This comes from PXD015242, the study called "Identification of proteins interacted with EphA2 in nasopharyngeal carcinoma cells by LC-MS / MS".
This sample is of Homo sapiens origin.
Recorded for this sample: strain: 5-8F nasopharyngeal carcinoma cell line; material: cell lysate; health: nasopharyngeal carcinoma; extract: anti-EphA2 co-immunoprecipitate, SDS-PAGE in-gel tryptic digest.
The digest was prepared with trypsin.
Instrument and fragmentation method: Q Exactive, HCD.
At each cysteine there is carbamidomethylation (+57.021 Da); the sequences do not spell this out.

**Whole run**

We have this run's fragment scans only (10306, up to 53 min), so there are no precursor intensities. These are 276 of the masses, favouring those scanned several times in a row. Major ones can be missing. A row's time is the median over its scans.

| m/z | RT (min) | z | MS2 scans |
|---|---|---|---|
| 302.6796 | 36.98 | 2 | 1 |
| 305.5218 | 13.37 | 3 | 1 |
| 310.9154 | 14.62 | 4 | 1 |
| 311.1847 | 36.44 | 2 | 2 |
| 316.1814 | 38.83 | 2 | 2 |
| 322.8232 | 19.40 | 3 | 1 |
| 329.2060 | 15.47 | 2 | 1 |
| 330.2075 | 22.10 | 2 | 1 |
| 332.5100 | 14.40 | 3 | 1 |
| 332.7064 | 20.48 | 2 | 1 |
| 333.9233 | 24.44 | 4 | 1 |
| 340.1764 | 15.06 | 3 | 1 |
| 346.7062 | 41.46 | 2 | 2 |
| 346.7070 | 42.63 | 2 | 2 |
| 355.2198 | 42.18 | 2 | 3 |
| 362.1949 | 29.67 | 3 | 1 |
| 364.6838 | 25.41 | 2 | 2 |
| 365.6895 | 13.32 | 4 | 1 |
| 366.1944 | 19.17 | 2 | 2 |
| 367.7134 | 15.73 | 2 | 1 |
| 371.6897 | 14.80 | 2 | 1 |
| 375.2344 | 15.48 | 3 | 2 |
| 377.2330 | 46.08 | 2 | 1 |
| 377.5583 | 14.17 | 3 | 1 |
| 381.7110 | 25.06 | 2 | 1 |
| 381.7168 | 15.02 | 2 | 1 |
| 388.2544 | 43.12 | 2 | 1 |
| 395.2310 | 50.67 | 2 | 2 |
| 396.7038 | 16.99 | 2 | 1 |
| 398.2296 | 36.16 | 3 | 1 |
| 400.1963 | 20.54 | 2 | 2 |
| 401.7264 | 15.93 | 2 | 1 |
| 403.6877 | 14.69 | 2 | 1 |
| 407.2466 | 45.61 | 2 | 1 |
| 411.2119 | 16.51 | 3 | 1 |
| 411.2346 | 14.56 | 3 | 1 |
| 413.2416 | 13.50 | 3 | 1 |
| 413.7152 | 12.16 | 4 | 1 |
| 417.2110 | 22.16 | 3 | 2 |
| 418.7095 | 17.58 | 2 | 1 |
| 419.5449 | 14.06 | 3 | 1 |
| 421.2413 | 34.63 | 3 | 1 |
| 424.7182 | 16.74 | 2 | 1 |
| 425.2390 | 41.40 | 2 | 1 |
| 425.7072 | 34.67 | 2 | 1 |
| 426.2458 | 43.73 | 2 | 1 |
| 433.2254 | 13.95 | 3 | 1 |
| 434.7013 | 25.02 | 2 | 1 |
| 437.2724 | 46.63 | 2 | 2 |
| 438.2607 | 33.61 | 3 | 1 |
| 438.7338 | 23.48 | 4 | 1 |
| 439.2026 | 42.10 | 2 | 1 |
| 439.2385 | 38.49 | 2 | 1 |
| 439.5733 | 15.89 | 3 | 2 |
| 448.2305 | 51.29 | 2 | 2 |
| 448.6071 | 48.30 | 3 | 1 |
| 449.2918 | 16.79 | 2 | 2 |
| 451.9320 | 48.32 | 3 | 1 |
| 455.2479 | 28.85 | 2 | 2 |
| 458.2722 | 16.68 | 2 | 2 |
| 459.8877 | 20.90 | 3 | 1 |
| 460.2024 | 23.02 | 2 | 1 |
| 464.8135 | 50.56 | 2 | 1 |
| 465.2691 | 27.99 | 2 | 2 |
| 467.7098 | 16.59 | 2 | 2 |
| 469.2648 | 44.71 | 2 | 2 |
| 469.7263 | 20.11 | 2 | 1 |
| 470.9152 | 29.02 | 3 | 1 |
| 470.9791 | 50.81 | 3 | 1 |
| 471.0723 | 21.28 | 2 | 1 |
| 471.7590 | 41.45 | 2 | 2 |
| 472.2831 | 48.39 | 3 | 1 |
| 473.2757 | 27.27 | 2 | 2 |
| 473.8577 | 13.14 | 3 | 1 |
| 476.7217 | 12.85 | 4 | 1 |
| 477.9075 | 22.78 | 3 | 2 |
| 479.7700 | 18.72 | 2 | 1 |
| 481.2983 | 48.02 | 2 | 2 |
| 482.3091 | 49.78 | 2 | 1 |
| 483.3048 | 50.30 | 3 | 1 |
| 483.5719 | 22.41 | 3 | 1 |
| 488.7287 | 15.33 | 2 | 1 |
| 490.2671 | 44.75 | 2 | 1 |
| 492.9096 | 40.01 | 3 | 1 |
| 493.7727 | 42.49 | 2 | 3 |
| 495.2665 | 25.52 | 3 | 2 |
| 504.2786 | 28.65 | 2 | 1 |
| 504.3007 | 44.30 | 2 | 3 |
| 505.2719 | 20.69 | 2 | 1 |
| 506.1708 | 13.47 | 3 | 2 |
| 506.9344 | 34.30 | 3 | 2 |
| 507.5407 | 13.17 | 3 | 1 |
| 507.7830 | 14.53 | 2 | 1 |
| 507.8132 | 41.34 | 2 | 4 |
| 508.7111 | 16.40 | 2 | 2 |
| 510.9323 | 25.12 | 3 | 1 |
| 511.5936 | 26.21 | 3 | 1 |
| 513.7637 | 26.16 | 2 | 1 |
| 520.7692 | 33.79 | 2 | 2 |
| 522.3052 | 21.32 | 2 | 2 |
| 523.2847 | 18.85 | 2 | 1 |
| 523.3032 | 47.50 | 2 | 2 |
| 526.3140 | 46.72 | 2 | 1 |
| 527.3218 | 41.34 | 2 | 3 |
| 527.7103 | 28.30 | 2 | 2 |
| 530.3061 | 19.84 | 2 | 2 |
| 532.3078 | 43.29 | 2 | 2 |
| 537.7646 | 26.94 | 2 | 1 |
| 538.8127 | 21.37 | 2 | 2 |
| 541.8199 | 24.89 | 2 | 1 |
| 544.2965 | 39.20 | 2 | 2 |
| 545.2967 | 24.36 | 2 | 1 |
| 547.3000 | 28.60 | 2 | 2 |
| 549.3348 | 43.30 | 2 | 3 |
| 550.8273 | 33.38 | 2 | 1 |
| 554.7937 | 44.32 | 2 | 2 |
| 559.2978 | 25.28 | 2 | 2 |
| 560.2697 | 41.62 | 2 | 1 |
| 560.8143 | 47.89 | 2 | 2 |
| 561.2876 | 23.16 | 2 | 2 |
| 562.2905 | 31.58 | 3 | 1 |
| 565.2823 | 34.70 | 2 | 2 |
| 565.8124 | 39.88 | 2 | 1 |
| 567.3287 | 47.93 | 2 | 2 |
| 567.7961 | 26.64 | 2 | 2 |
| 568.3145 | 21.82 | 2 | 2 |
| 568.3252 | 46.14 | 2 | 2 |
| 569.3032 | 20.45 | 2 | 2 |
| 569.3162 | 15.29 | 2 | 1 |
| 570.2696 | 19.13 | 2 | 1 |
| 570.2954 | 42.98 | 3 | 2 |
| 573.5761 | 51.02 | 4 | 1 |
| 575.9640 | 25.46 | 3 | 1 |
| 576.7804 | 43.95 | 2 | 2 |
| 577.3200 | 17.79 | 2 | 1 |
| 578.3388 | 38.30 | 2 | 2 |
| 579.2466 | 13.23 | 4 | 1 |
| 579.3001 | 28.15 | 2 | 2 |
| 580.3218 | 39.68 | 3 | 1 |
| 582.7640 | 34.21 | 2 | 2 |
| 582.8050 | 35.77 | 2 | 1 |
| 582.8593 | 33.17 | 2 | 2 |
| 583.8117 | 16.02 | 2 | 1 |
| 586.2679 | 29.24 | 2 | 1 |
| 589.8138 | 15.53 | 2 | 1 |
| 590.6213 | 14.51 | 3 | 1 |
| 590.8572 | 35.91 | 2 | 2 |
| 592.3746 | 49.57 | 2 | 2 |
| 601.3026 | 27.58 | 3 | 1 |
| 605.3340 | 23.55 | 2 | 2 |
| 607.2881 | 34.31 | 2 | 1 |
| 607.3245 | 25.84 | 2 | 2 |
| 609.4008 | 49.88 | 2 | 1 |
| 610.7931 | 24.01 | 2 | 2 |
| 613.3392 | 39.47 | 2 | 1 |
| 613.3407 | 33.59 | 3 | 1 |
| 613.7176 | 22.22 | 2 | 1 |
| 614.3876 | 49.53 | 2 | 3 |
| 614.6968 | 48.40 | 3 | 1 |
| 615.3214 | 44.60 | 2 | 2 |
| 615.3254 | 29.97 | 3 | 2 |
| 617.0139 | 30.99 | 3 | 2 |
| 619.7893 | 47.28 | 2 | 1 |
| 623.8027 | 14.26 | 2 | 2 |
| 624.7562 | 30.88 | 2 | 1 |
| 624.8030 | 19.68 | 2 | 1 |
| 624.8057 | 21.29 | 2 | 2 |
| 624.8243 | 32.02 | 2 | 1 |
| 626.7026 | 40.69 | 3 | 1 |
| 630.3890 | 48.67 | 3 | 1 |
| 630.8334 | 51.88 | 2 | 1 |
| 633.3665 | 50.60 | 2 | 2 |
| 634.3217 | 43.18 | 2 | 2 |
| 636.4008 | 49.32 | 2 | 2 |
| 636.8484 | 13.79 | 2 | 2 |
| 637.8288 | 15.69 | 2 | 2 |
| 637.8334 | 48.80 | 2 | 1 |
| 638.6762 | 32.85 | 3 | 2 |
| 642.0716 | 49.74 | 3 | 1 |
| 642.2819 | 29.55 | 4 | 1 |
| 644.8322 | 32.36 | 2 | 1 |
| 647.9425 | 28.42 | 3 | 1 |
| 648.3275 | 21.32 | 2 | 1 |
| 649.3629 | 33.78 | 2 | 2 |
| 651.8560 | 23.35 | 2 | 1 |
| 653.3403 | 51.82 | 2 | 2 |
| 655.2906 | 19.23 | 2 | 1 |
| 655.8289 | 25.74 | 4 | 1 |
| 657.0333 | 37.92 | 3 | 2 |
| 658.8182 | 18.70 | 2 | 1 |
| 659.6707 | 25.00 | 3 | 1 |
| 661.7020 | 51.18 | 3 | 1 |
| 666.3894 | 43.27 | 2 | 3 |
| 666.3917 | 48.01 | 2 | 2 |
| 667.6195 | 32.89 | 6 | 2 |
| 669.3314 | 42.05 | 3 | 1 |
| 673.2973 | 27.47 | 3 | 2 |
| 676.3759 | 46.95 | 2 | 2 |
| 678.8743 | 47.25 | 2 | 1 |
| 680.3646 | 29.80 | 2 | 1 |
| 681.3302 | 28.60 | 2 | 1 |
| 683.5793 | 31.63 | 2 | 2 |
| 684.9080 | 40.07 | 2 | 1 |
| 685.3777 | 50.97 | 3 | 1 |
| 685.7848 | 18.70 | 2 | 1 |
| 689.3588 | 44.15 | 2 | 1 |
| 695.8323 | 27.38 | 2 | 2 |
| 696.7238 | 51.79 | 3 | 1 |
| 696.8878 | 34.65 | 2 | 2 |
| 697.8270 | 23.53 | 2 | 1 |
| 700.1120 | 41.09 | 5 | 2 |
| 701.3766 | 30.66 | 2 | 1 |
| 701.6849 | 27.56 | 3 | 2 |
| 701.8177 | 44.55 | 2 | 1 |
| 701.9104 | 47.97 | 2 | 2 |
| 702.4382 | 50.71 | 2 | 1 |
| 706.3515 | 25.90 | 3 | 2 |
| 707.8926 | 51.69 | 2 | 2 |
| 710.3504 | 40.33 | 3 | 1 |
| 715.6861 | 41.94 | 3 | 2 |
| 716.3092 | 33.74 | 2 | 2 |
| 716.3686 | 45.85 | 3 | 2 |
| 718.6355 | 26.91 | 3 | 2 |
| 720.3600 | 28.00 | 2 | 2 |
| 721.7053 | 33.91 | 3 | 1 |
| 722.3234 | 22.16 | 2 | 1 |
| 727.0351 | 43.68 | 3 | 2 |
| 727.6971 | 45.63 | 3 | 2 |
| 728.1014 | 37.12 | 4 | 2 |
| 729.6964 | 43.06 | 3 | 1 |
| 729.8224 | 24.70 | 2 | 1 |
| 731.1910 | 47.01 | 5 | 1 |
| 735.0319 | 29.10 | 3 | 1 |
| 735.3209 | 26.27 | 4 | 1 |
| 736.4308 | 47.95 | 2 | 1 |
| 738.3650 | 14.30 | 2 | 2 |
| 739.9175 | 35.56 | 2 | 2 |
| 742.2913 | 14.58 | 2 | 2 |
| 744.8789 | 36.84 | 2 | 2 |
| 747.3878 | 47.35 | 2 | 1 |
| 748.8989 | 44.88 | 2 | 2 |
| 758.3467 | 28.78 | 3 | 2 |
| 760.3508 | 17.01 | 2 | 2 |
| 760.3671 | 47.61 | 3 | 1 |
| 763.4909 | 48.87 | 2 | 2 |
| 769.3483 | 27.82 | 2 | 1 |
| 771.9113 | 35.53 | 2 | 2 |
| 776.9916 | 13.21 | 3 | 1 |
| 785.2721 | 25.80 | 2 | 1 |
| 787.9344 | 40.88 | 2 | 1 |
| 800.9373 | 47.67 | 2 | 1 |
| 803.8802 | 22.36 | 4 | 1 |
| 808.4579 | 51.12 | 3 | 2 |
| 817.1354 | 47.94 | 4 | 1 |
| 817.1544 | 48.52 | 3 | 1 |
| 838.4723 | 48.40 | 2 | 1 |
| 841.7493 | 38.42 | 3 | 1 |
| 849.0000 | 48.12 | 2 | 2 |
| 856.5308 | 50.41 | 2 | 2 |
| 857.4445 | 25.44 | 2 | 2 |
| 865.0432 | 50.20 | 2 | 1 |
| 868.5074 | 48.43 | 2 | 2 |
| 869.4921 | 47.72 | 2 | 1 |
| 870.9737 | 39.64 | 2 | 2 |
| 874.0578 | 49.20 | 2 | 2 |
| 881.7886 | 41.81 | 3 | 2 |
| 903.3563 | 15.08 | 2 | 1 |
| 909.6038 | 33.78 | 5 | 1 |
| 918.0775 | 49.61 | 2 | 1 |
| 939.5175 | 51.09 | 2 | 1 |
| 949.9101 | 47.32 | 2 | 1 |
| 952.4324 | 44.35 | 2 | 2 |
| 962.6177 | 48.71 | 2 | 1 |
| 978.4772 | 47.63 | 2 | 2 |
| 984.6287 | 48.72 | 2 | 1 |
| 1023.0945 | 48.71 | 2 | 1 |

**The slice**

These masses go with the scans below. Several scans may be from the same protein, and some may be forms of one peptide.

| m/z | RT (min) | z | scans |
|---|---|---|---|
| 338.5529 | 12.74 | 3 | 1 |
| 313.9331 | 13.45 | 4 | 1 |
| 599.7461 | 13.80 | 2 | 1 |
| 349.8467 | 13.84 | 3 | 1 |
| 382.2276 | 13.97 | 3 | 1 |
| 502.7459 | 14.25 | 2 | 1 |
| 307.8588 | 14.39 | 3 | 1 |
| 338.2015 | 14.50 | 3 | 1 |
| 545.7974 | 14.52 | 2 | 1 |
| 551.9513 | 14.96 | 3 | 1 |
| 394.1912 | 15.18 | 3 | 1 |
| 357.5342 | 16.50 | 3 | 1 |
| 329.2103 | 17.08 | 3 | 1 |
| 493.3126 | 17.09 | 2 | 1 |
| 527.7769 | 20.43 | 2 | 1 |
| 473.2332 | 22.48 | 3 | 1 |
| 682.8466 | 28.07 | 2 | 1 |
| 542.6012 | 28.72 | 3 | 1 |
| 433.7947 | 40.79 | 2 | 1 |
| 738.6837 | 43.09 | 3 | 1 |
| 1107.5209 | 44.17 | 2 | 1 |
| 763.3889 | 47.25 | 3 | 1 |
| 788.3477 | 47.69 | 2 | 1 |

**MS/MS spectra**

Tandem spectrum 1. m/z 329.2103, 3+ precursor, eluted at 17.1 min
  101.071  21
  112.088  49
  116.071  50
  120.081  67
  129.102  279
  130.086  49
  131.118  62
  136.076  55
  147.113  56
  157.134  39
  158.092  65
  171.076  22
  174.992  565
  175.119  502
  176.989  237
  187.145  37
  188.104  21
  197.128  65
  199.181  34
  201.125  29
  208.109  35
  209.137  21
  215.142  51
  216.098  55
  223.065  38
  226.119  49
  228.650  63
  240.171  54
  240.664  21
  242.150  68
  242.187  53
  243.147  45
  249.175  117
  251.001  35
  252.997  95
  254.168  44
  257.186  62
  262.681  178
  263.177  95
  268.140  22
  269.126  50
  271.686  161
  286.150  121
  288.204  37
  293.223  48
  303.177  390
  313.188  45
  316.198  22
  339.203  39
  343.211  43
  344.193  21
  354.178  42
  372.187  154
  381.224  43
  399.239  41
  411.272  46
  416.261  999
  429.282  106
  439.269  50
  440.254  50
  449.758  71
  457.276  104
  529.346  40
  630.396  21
Match: KLNTLLQR
Estimated confidence: confident
Source protein: Heterogeneous nuclear ribonucleoprotein U (HNRNPU, Q00839)
Fragment annotation: 416.26 -> y3; 175.12 -> y1; 303.18 -> y2; 286.15 -> y2-NH3; 429.28 -> a4; 457.28 -> b4; 158.09 -> y1-NH3; 242.19 -> b2; 440.25 -> b4-NH3; 439.27 -> b4-H2O; 112.09 -> immonium R-NH3; 399.24 -> y3-NH3; 529.35 -> y4; 339.20 -> b3-NH3; 101.07 -> immonium Q; 630.40 -> y5

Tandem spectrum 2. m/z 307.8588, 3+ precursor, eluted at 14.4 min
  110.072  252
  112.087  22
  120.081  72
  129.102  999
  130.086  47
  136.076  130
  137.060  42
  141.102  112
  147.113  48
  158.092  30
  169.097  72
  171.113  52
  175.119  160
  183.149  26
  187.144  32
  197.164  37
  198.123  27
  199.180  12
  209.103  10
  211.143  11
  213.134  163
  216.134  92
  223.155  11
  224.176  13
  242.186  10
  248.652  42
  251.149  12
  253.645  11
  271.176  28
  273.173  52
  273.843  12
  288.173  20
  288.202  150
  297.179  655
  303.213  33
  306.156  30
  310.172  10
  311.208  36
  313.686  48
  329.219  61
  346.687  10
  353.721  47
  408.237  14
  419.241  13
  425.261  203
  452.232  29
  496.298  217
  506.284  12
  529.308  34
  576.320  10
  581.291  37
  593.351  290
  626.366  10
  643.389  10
Match: KLSPHLAR
Estimated confidence: fairly confident
Competing matches: KLSPHALR (doubtful)
Two adjacent residues could be the other way round.
Source protein: Dynein heavy chain domain-containing protein 1 (DNHD1, Q96M86)
Fragment annotation for the leading candidate: 297.18 -> y5++; 593.35 -> y5; 110.07 -> immonium H; 496.30 -> y4; 175.12 -> y1; 329.22 -> b3; 248.65 -> y4++; 311.21 -> b3-H2O; 158.09 -> y1-NH3; 112.09 -> immonium R-NH3; 419.24 -> internal PHLA; 224.18 -> b2-H2O; 242.19 -> b2; 576.32 -> y5-NH3

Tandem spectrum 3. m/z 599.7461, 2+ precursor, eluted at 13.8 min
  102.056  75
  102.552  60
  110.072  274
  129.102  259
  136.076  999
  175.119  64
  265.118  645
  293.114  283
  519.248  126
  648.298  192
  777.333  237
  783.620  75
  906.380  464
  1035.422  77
Match: YEEEEEQSR
Estimated confidence: confident
Source protein: FACT complex subunit SPT16 (SUPT16H, Q9Y5B9)
Fragment annotation: 136.08 -> immonium Y; 265.12 -> a2; 906.38 -> y7; 293.11 -> b2; 777.33 -> y6; 648.30 -> y5; 519.25 -> y4; 1035.42 -> y8; 102.06 -> immonium E; 175.12 -> y1

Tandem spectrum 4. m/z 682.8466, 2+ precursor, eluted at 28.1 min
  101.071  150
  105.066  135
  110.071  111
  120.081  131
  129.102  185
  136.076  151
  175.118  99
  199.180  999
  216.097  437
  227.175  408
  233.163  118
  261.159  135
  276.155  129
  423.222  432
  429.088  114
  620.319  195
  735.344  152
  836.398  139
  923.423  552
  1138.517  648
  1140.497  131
Match: ILSQSTDSLNMR
Estimated confidence: confident
Source protein: Rho guanine nucleotide exchange factor 2 (ARHGEF2, Q92974)
Fragment annotation: 199.18 -> a2; 1138.52 -> y10; 923.42 -> y8; 216.10 -> internal SQ; 227.18 -> b2; 620.32 -> y5; 735.34 -> y6; 101.07 -> immonium Q; 836.40 -> y7; 175.12 -> y1

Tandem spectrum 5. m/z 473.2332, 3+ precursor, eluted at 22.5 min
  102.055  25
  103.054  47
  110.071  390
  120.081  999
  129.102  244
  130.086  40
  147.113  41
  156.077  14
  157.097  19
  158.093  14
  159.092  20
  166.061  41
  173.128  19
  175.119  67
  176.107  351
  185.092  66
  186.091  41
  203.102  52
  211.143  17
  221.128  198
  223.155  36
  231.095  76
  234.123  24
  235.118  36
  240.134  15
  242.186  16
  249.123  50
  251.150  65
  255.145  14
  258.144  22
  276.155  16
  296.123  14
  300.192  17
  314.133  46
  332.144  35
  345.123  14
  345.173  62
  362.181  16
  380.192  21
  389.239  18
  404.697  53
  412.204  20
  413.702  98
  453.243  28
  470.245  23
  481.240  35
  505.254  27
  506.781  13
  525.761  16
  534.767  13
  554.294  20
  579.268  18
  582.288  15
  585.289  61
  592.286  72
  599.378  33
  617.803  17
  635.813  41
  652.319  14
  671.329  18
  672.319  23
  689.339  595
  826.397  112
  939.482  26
Match: M[+15.9949]ASVRQHLEETT
Estimated confidence: doubtful
Source protein: Nucleoprotein TPR (TPR, P12270), if the peptide is right
Fragment annotation: 689.34 -> b6; 110.07 -> immonium H; 826.40 -> b7; 413.70 -> b7++; 592.29 -> y5; 345.17 -> b6++; 404.70 -> b7-H2O++; 203.10 -> y2-H2O; 332.14 -> y3-H2O; 939.48 -> b8; 102.06 -> y1-H2O; 672.32 -> b6-NH3; 470.25 -> b8++; 258.14 -> internal ASV; 380.19 -> internal HLE; 671.33 -> b6-H2O; 525.76 -> b9-H2O++; 362.18 -> internal HLE-H2O; 240.13 -> internal ASV-H2O; 534.77 -> b9++

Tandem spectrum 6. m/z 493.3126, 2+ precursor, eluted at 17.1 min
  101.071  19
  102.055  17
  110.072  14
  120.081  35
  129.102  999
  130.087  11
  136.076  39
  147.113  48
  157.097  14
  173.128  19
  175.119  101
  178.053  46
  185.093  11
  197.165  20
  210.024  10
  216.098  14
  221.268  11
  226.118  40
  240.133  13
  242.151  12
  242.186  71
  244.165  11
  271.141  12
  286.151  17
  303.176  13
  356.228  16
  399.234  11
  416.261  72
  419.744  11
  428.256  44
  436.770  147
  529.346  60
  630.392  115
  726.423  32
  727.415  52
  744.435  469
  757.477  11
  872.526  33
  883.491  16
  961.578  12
Same neutral mass as scan 1, in a different charge state and at about the same time. Shared peaks include that scan's b2, y1, y2, y3, y4 and y5.
Match: KLNTLLQR
Estimated confidence: confident
Source protein: Heterogeneous nuclear ribonucleoprotein U (HNRNPU, Q00839)
Fragment annotation: 744.44 -> y6; 630.39 -> y5; 175.12 -> y1; 416.26 -> y3; 242.19 -> b2; 529.35 -> y4; 727.42 -> y6-NH3; 726.42 -> y6-H2O; 101.07 -> immonium Q; 286.15 -> y2-NH3; 356.23 -> b3; 303.18 -> y2; 399.23 -> y3-NH3

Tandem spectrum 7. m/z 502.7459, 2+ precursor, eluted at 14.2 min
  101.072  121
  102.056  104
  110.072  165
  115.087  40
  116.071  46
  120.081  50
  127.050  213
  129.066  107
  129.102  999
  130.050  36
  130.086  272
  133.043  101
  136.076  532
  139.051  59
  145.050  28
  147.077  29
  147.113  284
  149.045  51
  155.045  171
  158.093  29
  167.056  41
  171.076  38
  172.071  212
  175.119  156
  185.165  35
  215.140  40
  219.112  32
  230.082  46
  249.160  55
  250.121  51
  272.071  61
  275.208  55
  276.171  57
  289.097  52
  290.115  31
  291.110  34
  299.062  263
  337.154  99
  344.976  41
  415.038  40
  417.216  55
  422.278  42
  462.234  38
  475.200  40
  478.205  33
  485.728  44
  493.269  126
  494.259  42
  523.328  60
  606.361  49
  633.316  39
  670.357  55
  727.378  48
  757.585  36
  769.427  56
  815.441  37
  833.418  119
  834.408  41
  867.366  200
Match: GNYM[+15.9949]TFKK
Estimated confidence: confident
Source protein: ATP-binding cassette sub-family F member 1 (ABCF1, Q8NE71)
Fragment annotation: 129.10 -> y1-H2O; 136.08 -> immonium Y; 147.11 -> y1; 130.09 -> y1-NH3; 172.07 -> b2; 155.05 -> b2-NH3; 833.42 -> y6; 523.33 -> y4; 769.43 -> y6-CH4SO; 670.36 -> y5; 417.22 -> y6++; 275.21 -> y2; 120.08 -> immonium F; 606.36 -> y5-CH4SO; 422.28 -> y3

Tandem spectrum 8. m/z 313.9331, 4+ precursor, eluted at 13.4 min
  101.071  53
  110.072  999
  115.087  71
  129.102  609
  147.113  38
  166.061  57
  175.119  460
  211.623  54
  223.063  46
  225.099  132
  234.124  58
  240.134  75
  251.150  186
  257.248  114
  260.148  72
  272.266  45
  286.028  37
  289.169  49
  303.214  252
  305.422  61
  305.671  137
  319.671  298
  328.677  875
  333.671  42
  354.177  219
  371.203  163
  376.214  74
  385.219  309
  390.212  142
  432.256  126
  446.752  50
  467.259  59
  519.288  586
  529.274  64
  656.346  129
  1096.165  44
Match: KQNLLHSEKR
Estimated confidence: confident
Source protein: Protein phosphatase 1 regulatory subunit 12A (PPP1R12A, O14974)
Fragment annotation: 110.07 -> immonium H; 328.68 -> y5++; 519.29 -> y4; 175.12 -> y1; 385.22 -> y6++; 319.67 -> y5-H2O++; 303.21 -> y2; 354.18 -> b3-NH3; 251.15 -> internal LH; 371.20 -> b3; 225.10 -> internal HS; 656.35 -> y5; 432.26 -> y3; 240.13 -> b2-NH3; 376.21 -> y6-H2O++; 260.15 -> y4++; 467.26 -> b4-NH3; 101.07 -> immonium Q

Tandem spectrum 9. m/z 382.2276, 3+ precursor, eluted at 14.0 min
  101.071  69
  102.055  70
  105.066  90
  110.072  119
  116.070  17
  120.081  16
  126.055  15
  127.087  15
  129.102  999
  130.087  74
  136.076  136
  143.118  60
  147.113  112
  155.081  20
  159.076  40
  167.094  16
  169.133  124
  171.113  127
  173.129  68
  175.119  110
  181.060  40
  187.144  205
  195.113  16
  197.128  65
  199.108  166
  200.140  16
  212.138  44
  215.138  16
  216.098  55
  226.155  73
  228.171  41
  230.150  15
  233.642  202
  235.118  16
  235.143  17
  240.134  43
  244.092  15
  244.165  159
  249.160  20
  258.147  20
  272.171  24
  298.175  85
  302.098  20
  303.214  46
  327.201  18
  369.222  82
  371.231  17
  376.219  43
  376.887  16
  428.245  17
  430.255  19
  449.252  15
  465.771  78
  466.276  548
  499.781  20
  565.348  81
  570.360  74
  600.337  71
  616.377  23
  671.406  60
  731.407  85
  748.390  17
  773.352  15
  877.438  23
Match: TLAKDEALKR
Estimated confidence: fairly confident
Source protein: VPS35 endosomal protein-sorting factor-like (VPS35L, Q7Z3J2)
Fragment annotation: 187.14 -> a2; 175.12 -> y1; 731.41 -> y6; 465.77 -> y8++; 102.06 -> immonium E; 197.13 -> b2-H2O; 303.21 -> y2; 376.22 -> precursor-H2O+++; 616.38 -> y5; 430.26 -> y7++; 215.14 -> b2; 200.14 -> y3-NH3++

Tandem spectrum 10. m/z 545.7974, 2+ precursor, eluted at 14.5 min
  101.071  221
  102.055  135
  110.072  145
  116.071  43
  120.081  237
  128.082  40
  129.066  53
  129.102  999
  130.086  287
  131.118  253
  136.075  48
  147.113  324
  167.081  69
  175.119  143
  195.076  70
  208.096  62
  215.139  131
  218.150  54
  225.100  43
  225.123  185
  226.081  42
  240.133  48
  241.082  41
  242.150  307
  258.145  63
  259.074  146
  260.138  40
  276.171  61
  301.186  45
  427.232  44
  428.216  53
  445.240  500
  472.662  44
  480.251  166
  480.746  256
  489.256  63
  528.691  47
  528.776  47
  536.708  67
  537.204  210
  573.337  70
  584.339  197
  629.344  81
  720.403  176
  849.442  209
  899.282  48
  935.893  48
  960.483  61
Match: IQEFKPSNK
Estimated confidence: confident
Source protein: Ubiquitin-like modifier-activating enzyme 6 (UBA6, A0AVT1)
Fragment annotation: 129.10 -> y1-H2O; 445.24 -> y4; 147.11 -> y1; 242.15 -> b2; 130.09 -> y1-NH3; 480.75 -> y8-NH3++; 120.08 -> immonium F; 101.07 -> immonium Q; 849.44 -> y7; 225.12 -> b2-NH3; 720.40 -> y6; 480.25 -> y8-H2O++; 102.06 -> immonium E; 573.34 -> y5; 489.26 -> y8++; 960.48 -> y8-NH3; 276.17 -> internal FK; 428.22 -> y4-NH3; 427.23 -> y4-H2O

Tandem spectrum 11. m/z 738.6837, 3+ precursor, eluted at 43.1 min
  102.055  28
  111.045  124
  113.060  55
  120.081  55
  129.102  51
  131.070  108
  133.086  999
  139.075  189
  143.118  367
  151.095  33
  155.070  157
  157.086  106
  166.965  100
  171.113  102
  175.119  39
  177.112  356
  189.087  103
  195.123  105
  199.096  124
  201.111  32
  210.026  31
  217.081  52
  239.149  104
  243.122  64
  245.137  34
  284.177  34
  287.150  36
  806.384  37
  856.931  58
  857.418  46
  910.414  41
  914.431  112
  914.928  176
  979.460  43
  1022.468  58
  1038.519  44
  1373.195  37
Match: GLSEDTTEETLKE[+14.0157]SFDGSVR
Estimated confidence: doubtful
Competing matches: GLSEDTTEETLKESFD[+14.0157]GSVR (doubtful)
The site of the modification is ambiguous.
Source protein: Nucleolin (NCL, P19338), if the peptide is right
Fragment annotation for the leading candidate: 143.12 -> a2; 914.93 -> y16++ M+1; 914.43 -> y16++; 171.11 -> b2; 856.93 -> y15++; 1022.47 -> y18++; 120.08 -> immonium F; 1038.52 -> y9; 910.41 -> y8; 175.12 -> y1; 806.38 -> y14++; 201.11 -> y4-NH3++; 102.06 -> immonium E

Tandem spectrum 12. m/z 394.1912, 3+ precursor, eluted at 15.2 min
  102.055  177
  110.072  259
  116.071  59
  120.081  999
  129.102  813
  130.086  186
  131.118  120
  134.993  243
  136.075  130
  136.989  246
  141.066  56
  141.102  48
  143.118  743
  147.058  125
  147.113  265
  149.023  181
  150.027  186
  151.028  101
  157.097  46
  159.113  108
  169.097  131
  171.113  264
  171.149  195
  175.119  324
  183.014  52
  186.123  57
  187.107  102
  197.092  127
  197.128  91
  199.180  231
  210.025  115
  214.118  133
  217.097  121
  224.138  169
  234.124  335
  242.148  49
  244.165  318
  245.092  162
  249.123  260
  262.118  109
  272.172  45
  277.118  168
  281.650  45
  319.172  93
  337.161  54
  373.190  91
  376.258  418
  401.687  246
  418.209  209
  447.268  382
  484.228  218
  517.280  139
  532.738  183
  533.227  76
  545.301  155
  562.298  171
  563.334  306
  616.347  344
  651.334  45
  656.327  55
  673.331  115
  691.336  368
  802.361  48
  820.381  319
Match: no reliable match

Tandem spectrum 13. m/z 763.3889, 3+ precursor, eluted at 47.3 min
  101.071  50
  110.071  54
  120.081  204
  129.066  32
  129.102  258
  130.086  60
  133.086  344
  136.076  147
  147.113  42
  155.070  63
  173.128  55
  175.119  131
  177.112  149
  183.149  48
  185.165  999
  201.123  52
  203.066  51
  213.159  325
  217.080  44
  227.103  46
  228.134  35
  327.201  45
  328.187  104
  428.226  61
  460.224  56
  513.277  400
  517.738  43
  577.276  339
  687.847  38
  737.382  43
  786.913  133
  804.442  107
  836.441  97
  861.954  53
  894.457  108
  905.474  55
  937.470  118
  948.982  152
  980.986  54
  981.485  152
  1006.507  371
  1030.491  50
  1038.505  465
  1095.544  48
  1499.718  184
Match: VIDSSDVVVQVLDARDPM[+15.9949]GTR
Estimated confidence: confident
Source protein: Nucleolar GTP-binding protein 2 (GNL2, Q13823)
Fragment annotation: 185.17 -> a2; 1038.51 -> y19++; 513.28 -> y5-CH4SO; 1006.51 -> y19-CH4SO++; 577.28 -> y5; 213.16 -> b2; 786.91 -> y14++; 175.12 -> y1; 937.47 -> y17++; 804.44 -> y15-CH4SO++; 328.19 -> b3; 836.44 -> y15++; 428.23 -> y8-CH4SO++; 460.22 -> y8++; 905.47 -> y17-CH4SO++; 980.99 -> y18++; 203.07 -> internal DS; 101.07 -> immonium Q; 327.20 -> internal VVQ; 517.74 -> y9++; 737.38 -> y13++; 687.85 -> y12++; 228.13 -> internal VQ

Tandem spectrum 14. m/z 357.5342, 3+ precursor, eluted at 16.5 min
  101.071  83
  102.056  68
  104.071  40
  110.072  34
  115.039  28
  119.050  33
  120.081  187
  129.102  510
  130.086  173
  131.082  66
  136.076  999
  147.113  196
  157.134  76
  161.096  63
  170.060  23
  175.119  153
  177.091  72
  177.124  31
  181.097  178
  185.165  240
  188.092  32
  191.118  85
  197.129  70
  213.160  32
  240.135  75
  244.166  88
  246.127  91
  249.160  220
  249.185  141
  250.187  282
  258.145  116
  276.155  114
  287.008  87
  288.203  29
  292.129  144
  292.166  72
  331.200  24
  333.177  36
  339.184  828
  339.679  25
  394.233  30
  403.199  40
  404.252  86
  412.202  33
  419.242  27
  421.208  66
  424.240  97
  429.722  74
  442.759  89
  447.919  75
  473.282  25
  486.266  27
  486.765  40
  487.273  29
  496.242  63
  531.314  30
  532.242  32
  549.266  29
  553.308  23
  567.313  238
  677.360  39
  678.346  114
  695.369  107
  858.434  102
Match: VLYQYKEK
Estimated confidence: confident
Source protein: Importin-7 (IPO7, O95373)
Fragment annotation: 136.08 -> immonium Y; 339.18 -> y5-H2O++; 129.10 -> y1-H2O; 185.17 -> a2; 567.31 -> y4; 147.11 -> y1; 130.09 -> y1-NH3; 292.13 -> internal YQ; 258.15 -> y2-H2O; 678.35 -> y5-NH3; 276.16 -> y2; 695.37 -> y5; 858.43 -> y6; 404.25 -> y3; 101.07 -> immonium Q; 429.72 -> y6++; 292.17 -> internal YK; 102.06 -> immonium E; 421.21 -> y6-NH3++; 677.36 -> y5-H2O; 213.16 -> b2; 549.27 -> internal QYKE; 486.27 -> y7++; 339.68 -> y5-NH3++

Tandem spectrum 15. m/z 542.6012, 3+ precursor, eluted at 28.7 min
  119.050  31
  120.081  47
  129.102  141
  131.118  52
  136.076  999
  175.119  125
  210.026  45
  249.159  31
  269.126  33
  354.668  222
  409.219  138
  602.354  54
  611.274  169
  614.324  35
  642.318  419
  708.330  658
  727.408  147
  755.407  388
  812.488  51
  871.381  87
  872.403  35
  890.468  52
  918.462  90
Match: E[+14.0157]RPSSAIYPSDSFR
Estimated confidence: doubtful
Competing matches: ER[+14.0157]PSSAIYPSDSFR (doubtful)
The site of the modification is ambiguous.
Source protein: Rho guanine nucleotide exchange factor 2 (ARHGEF2, Q92974), if the peptide is right
Fragment annotation for the leading candidate: 136.08 -> immonium Y; 708.33 -> y6; 642.32 -> b6; 755.41 -> b7; 354.67 -> y6++; 611.27 -> y5; 727.41 -> a7; 409.22 -> y3; 175.12 -> y1; 918.46 -> b8; 871.38 -> y7; 890.47 -> a8; 120.08 -> immonium F; 614.32 -> a6

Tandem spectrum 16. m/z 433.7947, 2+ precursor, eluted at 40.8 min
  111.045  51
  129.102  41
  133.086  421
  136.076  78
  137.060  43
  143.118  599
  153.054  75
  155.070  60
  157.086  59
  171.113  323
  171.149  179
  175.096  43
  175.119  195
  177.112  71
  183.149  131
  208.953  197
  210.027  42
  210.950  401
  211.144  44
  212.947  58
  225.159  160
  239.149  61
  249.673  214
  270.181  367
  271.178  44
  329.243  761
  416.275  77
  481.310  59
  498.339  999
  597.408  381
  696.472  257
Match: no confident match

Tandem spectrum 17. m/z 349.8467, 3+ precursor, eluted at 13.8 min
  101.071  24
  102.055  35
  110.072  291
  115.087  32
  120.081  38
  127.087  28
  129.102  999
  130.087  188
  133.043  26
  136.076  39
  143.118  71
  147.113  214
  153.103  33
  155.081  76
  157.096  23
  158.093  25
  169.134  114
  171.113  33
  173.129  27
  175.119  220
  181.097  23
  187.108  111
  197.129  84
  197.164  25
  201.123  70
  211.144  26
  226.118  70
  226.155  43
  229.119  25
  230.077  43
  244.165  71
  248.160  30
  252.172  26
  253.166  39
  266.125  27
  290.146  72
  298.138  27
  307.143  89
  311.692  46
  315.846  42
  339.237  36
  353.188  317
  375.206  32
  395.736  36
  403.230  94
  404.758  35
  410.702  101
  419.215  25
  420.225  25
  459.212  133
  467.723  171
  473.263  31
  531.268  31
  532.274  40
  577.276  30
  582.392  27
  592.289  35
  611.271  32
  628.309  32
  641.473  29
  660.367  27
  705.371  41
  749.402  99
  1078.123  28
Match: INDIRECK
Estimated confidence: confident
Source protein: Nck-associated protein 1 (NCKAP1, Q9Y2A7)
Fragment annotation: 129.10 -> y1-H2O; 353.19 -> y5++; 147.11 -> y1; 130.09 -> y1-NH3; 467.72 -> y7++; 459.21 -> y7-NH3++; 410.70 -> y6++; 307.14 -> y2; 705.37 -> y5; 102.06 -> immonium E; 592.29 -> y4; 133.04 -> immonium C(cam)

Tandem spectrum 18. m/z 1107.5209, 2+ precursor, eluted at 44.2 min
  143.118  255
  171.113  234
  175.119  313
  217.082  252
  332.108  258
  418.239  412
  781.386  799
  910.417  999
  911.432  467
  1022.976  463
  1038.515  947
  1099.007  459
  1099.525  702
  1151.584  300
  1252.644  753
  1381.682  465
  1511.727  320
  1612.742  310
Match: no confident match

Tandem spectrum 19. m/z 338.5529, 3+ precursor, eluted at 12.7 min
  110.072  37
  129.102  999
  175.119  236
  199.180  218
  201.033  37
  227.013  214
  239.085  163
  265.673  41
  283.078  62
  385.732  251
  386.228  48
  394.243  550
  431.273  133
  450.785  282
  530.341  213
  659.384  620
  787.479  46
Match: IIKEVQKR
Estimated confidence: confident
Source protein: FACT complex subunit SPT16 (SUPT16H, Q9Y5B9)
Fragment annotation: 659.38 -> y5; 394.24 -> y6++; 450.79 -> y7++; 385.73 -> y6-NH3++; 175.12 -> y1; 199.18 -> a2; 530.34 -> y4; 431.27 -> y3; 787.48 -> y6; 265.67 -> y4++

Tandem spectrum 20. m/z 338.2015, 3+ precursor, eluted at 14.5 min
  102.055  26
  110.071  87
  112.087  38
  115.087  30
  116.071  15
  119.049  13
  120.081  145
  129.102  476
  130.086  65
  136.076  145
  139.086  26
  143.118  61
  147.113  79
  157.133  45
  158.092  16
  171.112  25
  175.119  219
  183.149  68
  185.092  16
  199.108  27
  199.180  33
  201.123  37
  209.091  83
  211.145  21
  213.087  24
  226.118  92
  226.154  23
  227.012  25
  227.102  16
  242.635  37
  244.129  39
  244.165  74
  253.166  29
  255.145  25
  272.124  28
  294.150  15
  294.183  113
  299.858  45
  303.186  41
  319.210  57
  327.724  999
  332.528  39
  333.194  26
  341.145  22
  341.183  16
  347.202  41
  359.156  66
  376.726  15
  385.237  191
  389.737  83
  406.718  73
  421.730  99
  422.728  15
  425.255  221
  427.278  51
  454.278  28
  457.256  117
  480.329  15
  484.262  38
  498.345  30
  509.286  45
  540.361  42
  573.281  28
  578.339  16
Match: DKDPILRR
Estimated confidence: fairly confident
Source protein: 26S proteasome non-ATPase regulatory subunit 1 (PSMD1, Q99460)
Fragment annotation: 327.72 -> y5++; 175.12 -> y1; 385.24 -> y6++; 226.12 -> b2-H2O; 359.16 -> b3; 319.21 -> y5-NH3++; 427.28 -> y3-NH3; 299.86 -> y7+++; 540.36 -> y4-NH3; 332.53 -> precursor-NH3+++; 244.13 -> b2; 112.09 -> immonium R-NH3; 341.15 -> b3-H2O; 158.09 -> y1-NH3; 227.10 -> b2-NH3; 341.18 -> internal KDP; 376.73 -> y6-NH3++; 480.33 -> internal PILR

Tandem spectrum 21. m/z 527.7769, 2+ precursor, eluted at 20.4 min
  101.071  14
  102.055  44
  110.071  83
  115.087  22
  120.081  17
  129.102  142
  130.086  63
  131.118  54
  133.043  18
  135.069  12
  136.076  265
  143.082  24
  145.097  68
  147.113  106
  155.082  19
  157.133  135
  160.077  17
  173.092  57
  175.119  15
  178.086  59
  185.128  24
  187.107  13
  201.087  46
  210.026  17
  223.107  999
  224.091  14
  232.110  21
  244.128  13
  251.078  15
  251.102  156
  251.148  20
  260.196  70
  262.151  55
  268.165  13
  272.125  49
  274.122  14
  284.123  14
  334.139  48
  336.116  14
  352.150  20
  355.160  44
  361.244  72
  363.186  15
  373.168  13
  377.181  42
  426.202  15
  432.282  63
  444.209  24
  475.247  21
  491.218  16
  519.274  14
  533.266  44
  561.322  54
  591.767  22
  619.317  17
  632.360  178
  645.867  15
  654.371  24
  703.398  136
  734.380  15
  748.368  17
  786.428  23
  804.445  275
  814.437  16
Match: none found

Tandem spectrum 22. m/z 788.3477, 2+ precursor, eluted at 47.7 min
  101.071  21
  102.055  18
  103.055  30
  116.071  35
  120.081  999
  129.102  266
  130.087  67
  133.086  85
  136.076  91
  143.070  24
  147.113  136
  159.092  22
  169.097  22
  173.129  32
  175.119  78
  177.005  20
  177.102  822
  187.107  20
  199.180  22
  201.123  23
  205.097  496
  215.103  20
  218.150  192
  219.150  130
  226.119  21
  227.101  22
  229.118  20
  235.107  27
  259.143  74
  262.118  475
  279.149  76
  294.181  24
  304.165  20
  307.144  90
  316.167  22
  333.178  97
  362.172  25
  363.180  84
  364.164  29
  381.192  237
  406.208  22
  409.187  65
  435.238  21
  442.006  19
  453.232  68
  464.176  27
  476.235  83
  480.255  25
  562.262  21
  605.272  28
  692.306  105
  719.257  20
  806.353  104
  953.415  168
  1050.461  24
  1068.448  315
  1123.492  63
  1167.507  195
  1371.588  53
Match: GFGFVDFNSEE[+14.0157]DAK
Estimated confidence: fairly confident
Source protein: Nucleolin (NCL, P19338)
Fragment annotation: 120.08 -> immonium F; 177.10 -> a2; 205.10 -> b2; 262.12 -> b3; 1068.45 -> y9; 129.10 -> y1-H2O; 381.19 -> a4; 1167.51 -> y10; 218.15 -> y2; 953.42 -> y8; 147.11 -> y1; 692.31 -> y6; 806.35 -> y7; 333.18 -> y3; 476.24 -> y4; 130.09 -> y1-NH3; 409.19 -> b4; 605.27 -> y5; 464.18 -> internal DFNS; 362.17 -> internal FVD; 201.12 -> y2-NH3; 187.11 -> internal VD-CO; 304.17 -> internal GFV; 215.10 -> internal VD; 102.06 -> immonium E

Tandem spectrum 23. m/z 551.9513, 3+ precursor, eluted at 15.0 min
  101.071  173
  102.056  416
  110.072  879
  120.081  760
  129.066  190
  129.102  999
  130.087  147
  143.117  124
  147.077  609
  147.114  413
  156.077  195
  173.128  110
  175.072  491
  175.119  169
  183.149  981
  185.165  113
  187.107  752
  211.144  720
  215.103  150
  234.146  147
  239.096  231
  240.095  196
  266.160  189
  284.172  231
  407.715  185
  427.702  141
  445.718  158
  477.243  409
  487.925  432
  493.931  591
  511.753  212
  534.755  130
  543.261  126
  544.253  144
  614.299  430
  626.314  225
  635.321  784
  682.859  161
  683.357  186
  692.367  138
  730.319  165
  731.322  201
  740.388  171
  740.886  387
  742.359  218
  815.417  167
Match: no reliable match

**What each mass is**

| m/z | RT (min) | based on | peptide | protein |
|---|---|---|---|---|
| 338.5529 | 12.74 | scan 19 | IIKEVQKR | SUPT16H |
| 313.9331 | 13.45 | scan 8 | KQNLLHSEKR | PPP1R12A |
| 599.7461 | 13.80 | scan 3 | YEEEEEQSR | SUPT16H |
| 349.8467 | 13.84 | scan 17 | INDIRECK | NCKAP1 |
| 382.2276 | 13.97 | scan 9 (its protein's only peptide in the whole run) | TLAKDEALKR | VPS35L (rests on one peptide) |
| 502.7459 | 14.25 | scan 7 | GNYM[+15.9949]TFKK | ABCF1 |
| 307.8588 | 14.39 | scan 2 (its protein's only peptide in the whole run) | KLSPHLAR | DNHD1 (rests on one peptide) |
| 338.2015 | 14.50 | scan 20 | DKDPILRR | PSMD1 |
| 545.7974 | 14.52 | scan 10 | IQEFKPSNK | UBA6 |
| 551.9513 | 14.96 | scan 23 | unassigned | - |
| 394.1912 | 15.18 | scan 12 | unassigned | - |
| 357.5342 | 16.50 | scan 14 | VLYQYKEK | IPO7 |
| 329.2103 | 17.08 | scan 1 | KLNTLLQR | HNRNPU |
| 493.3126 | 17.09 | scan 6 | KLNTLLQR | HNRNPU |
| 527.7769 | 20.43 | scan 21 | unassigned | - |
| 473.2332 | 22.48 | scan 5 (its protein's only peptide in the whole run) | M[+15.9949]ASVRQHLEETT (only a guess) | TPR, if the peptide is right (rests on one peptide) |
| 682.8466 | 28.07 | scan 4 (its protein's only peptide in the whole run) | ILSQSTDSLNMR | ARHGEF2 (rests on one peptide) |
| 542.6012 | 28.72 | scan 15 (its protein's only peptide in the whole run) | E[+14.0157]RPSSAIYPSDSFR (only a guess) | ARHGEF2, if the peptide is right (rests on one peptide) |
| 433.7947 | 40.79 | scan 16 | unassigned | - |
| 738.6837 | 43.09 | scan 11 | GLSEDTTEETLKE[+14.0157]SFDGSVR (only a guess) | NCL, if the peptide is right |
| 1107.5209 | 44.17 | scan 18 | unassigned | - |
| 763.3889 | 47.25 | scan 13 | VIDSSDVVVQVLDARDPM[+15.9949]GTR | GNL2 |
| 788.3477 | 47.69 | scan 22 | GFGFVDFNSEE[+14.0157]DAK | NCL |

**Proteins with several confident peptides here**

- Scans 3 and 19: 2 peptides of FACT complex subunit SPT16 (SUPT16H, Q9Y5B9). These scans cover residues 624-631 and 1006-1014 of its 1047 residues.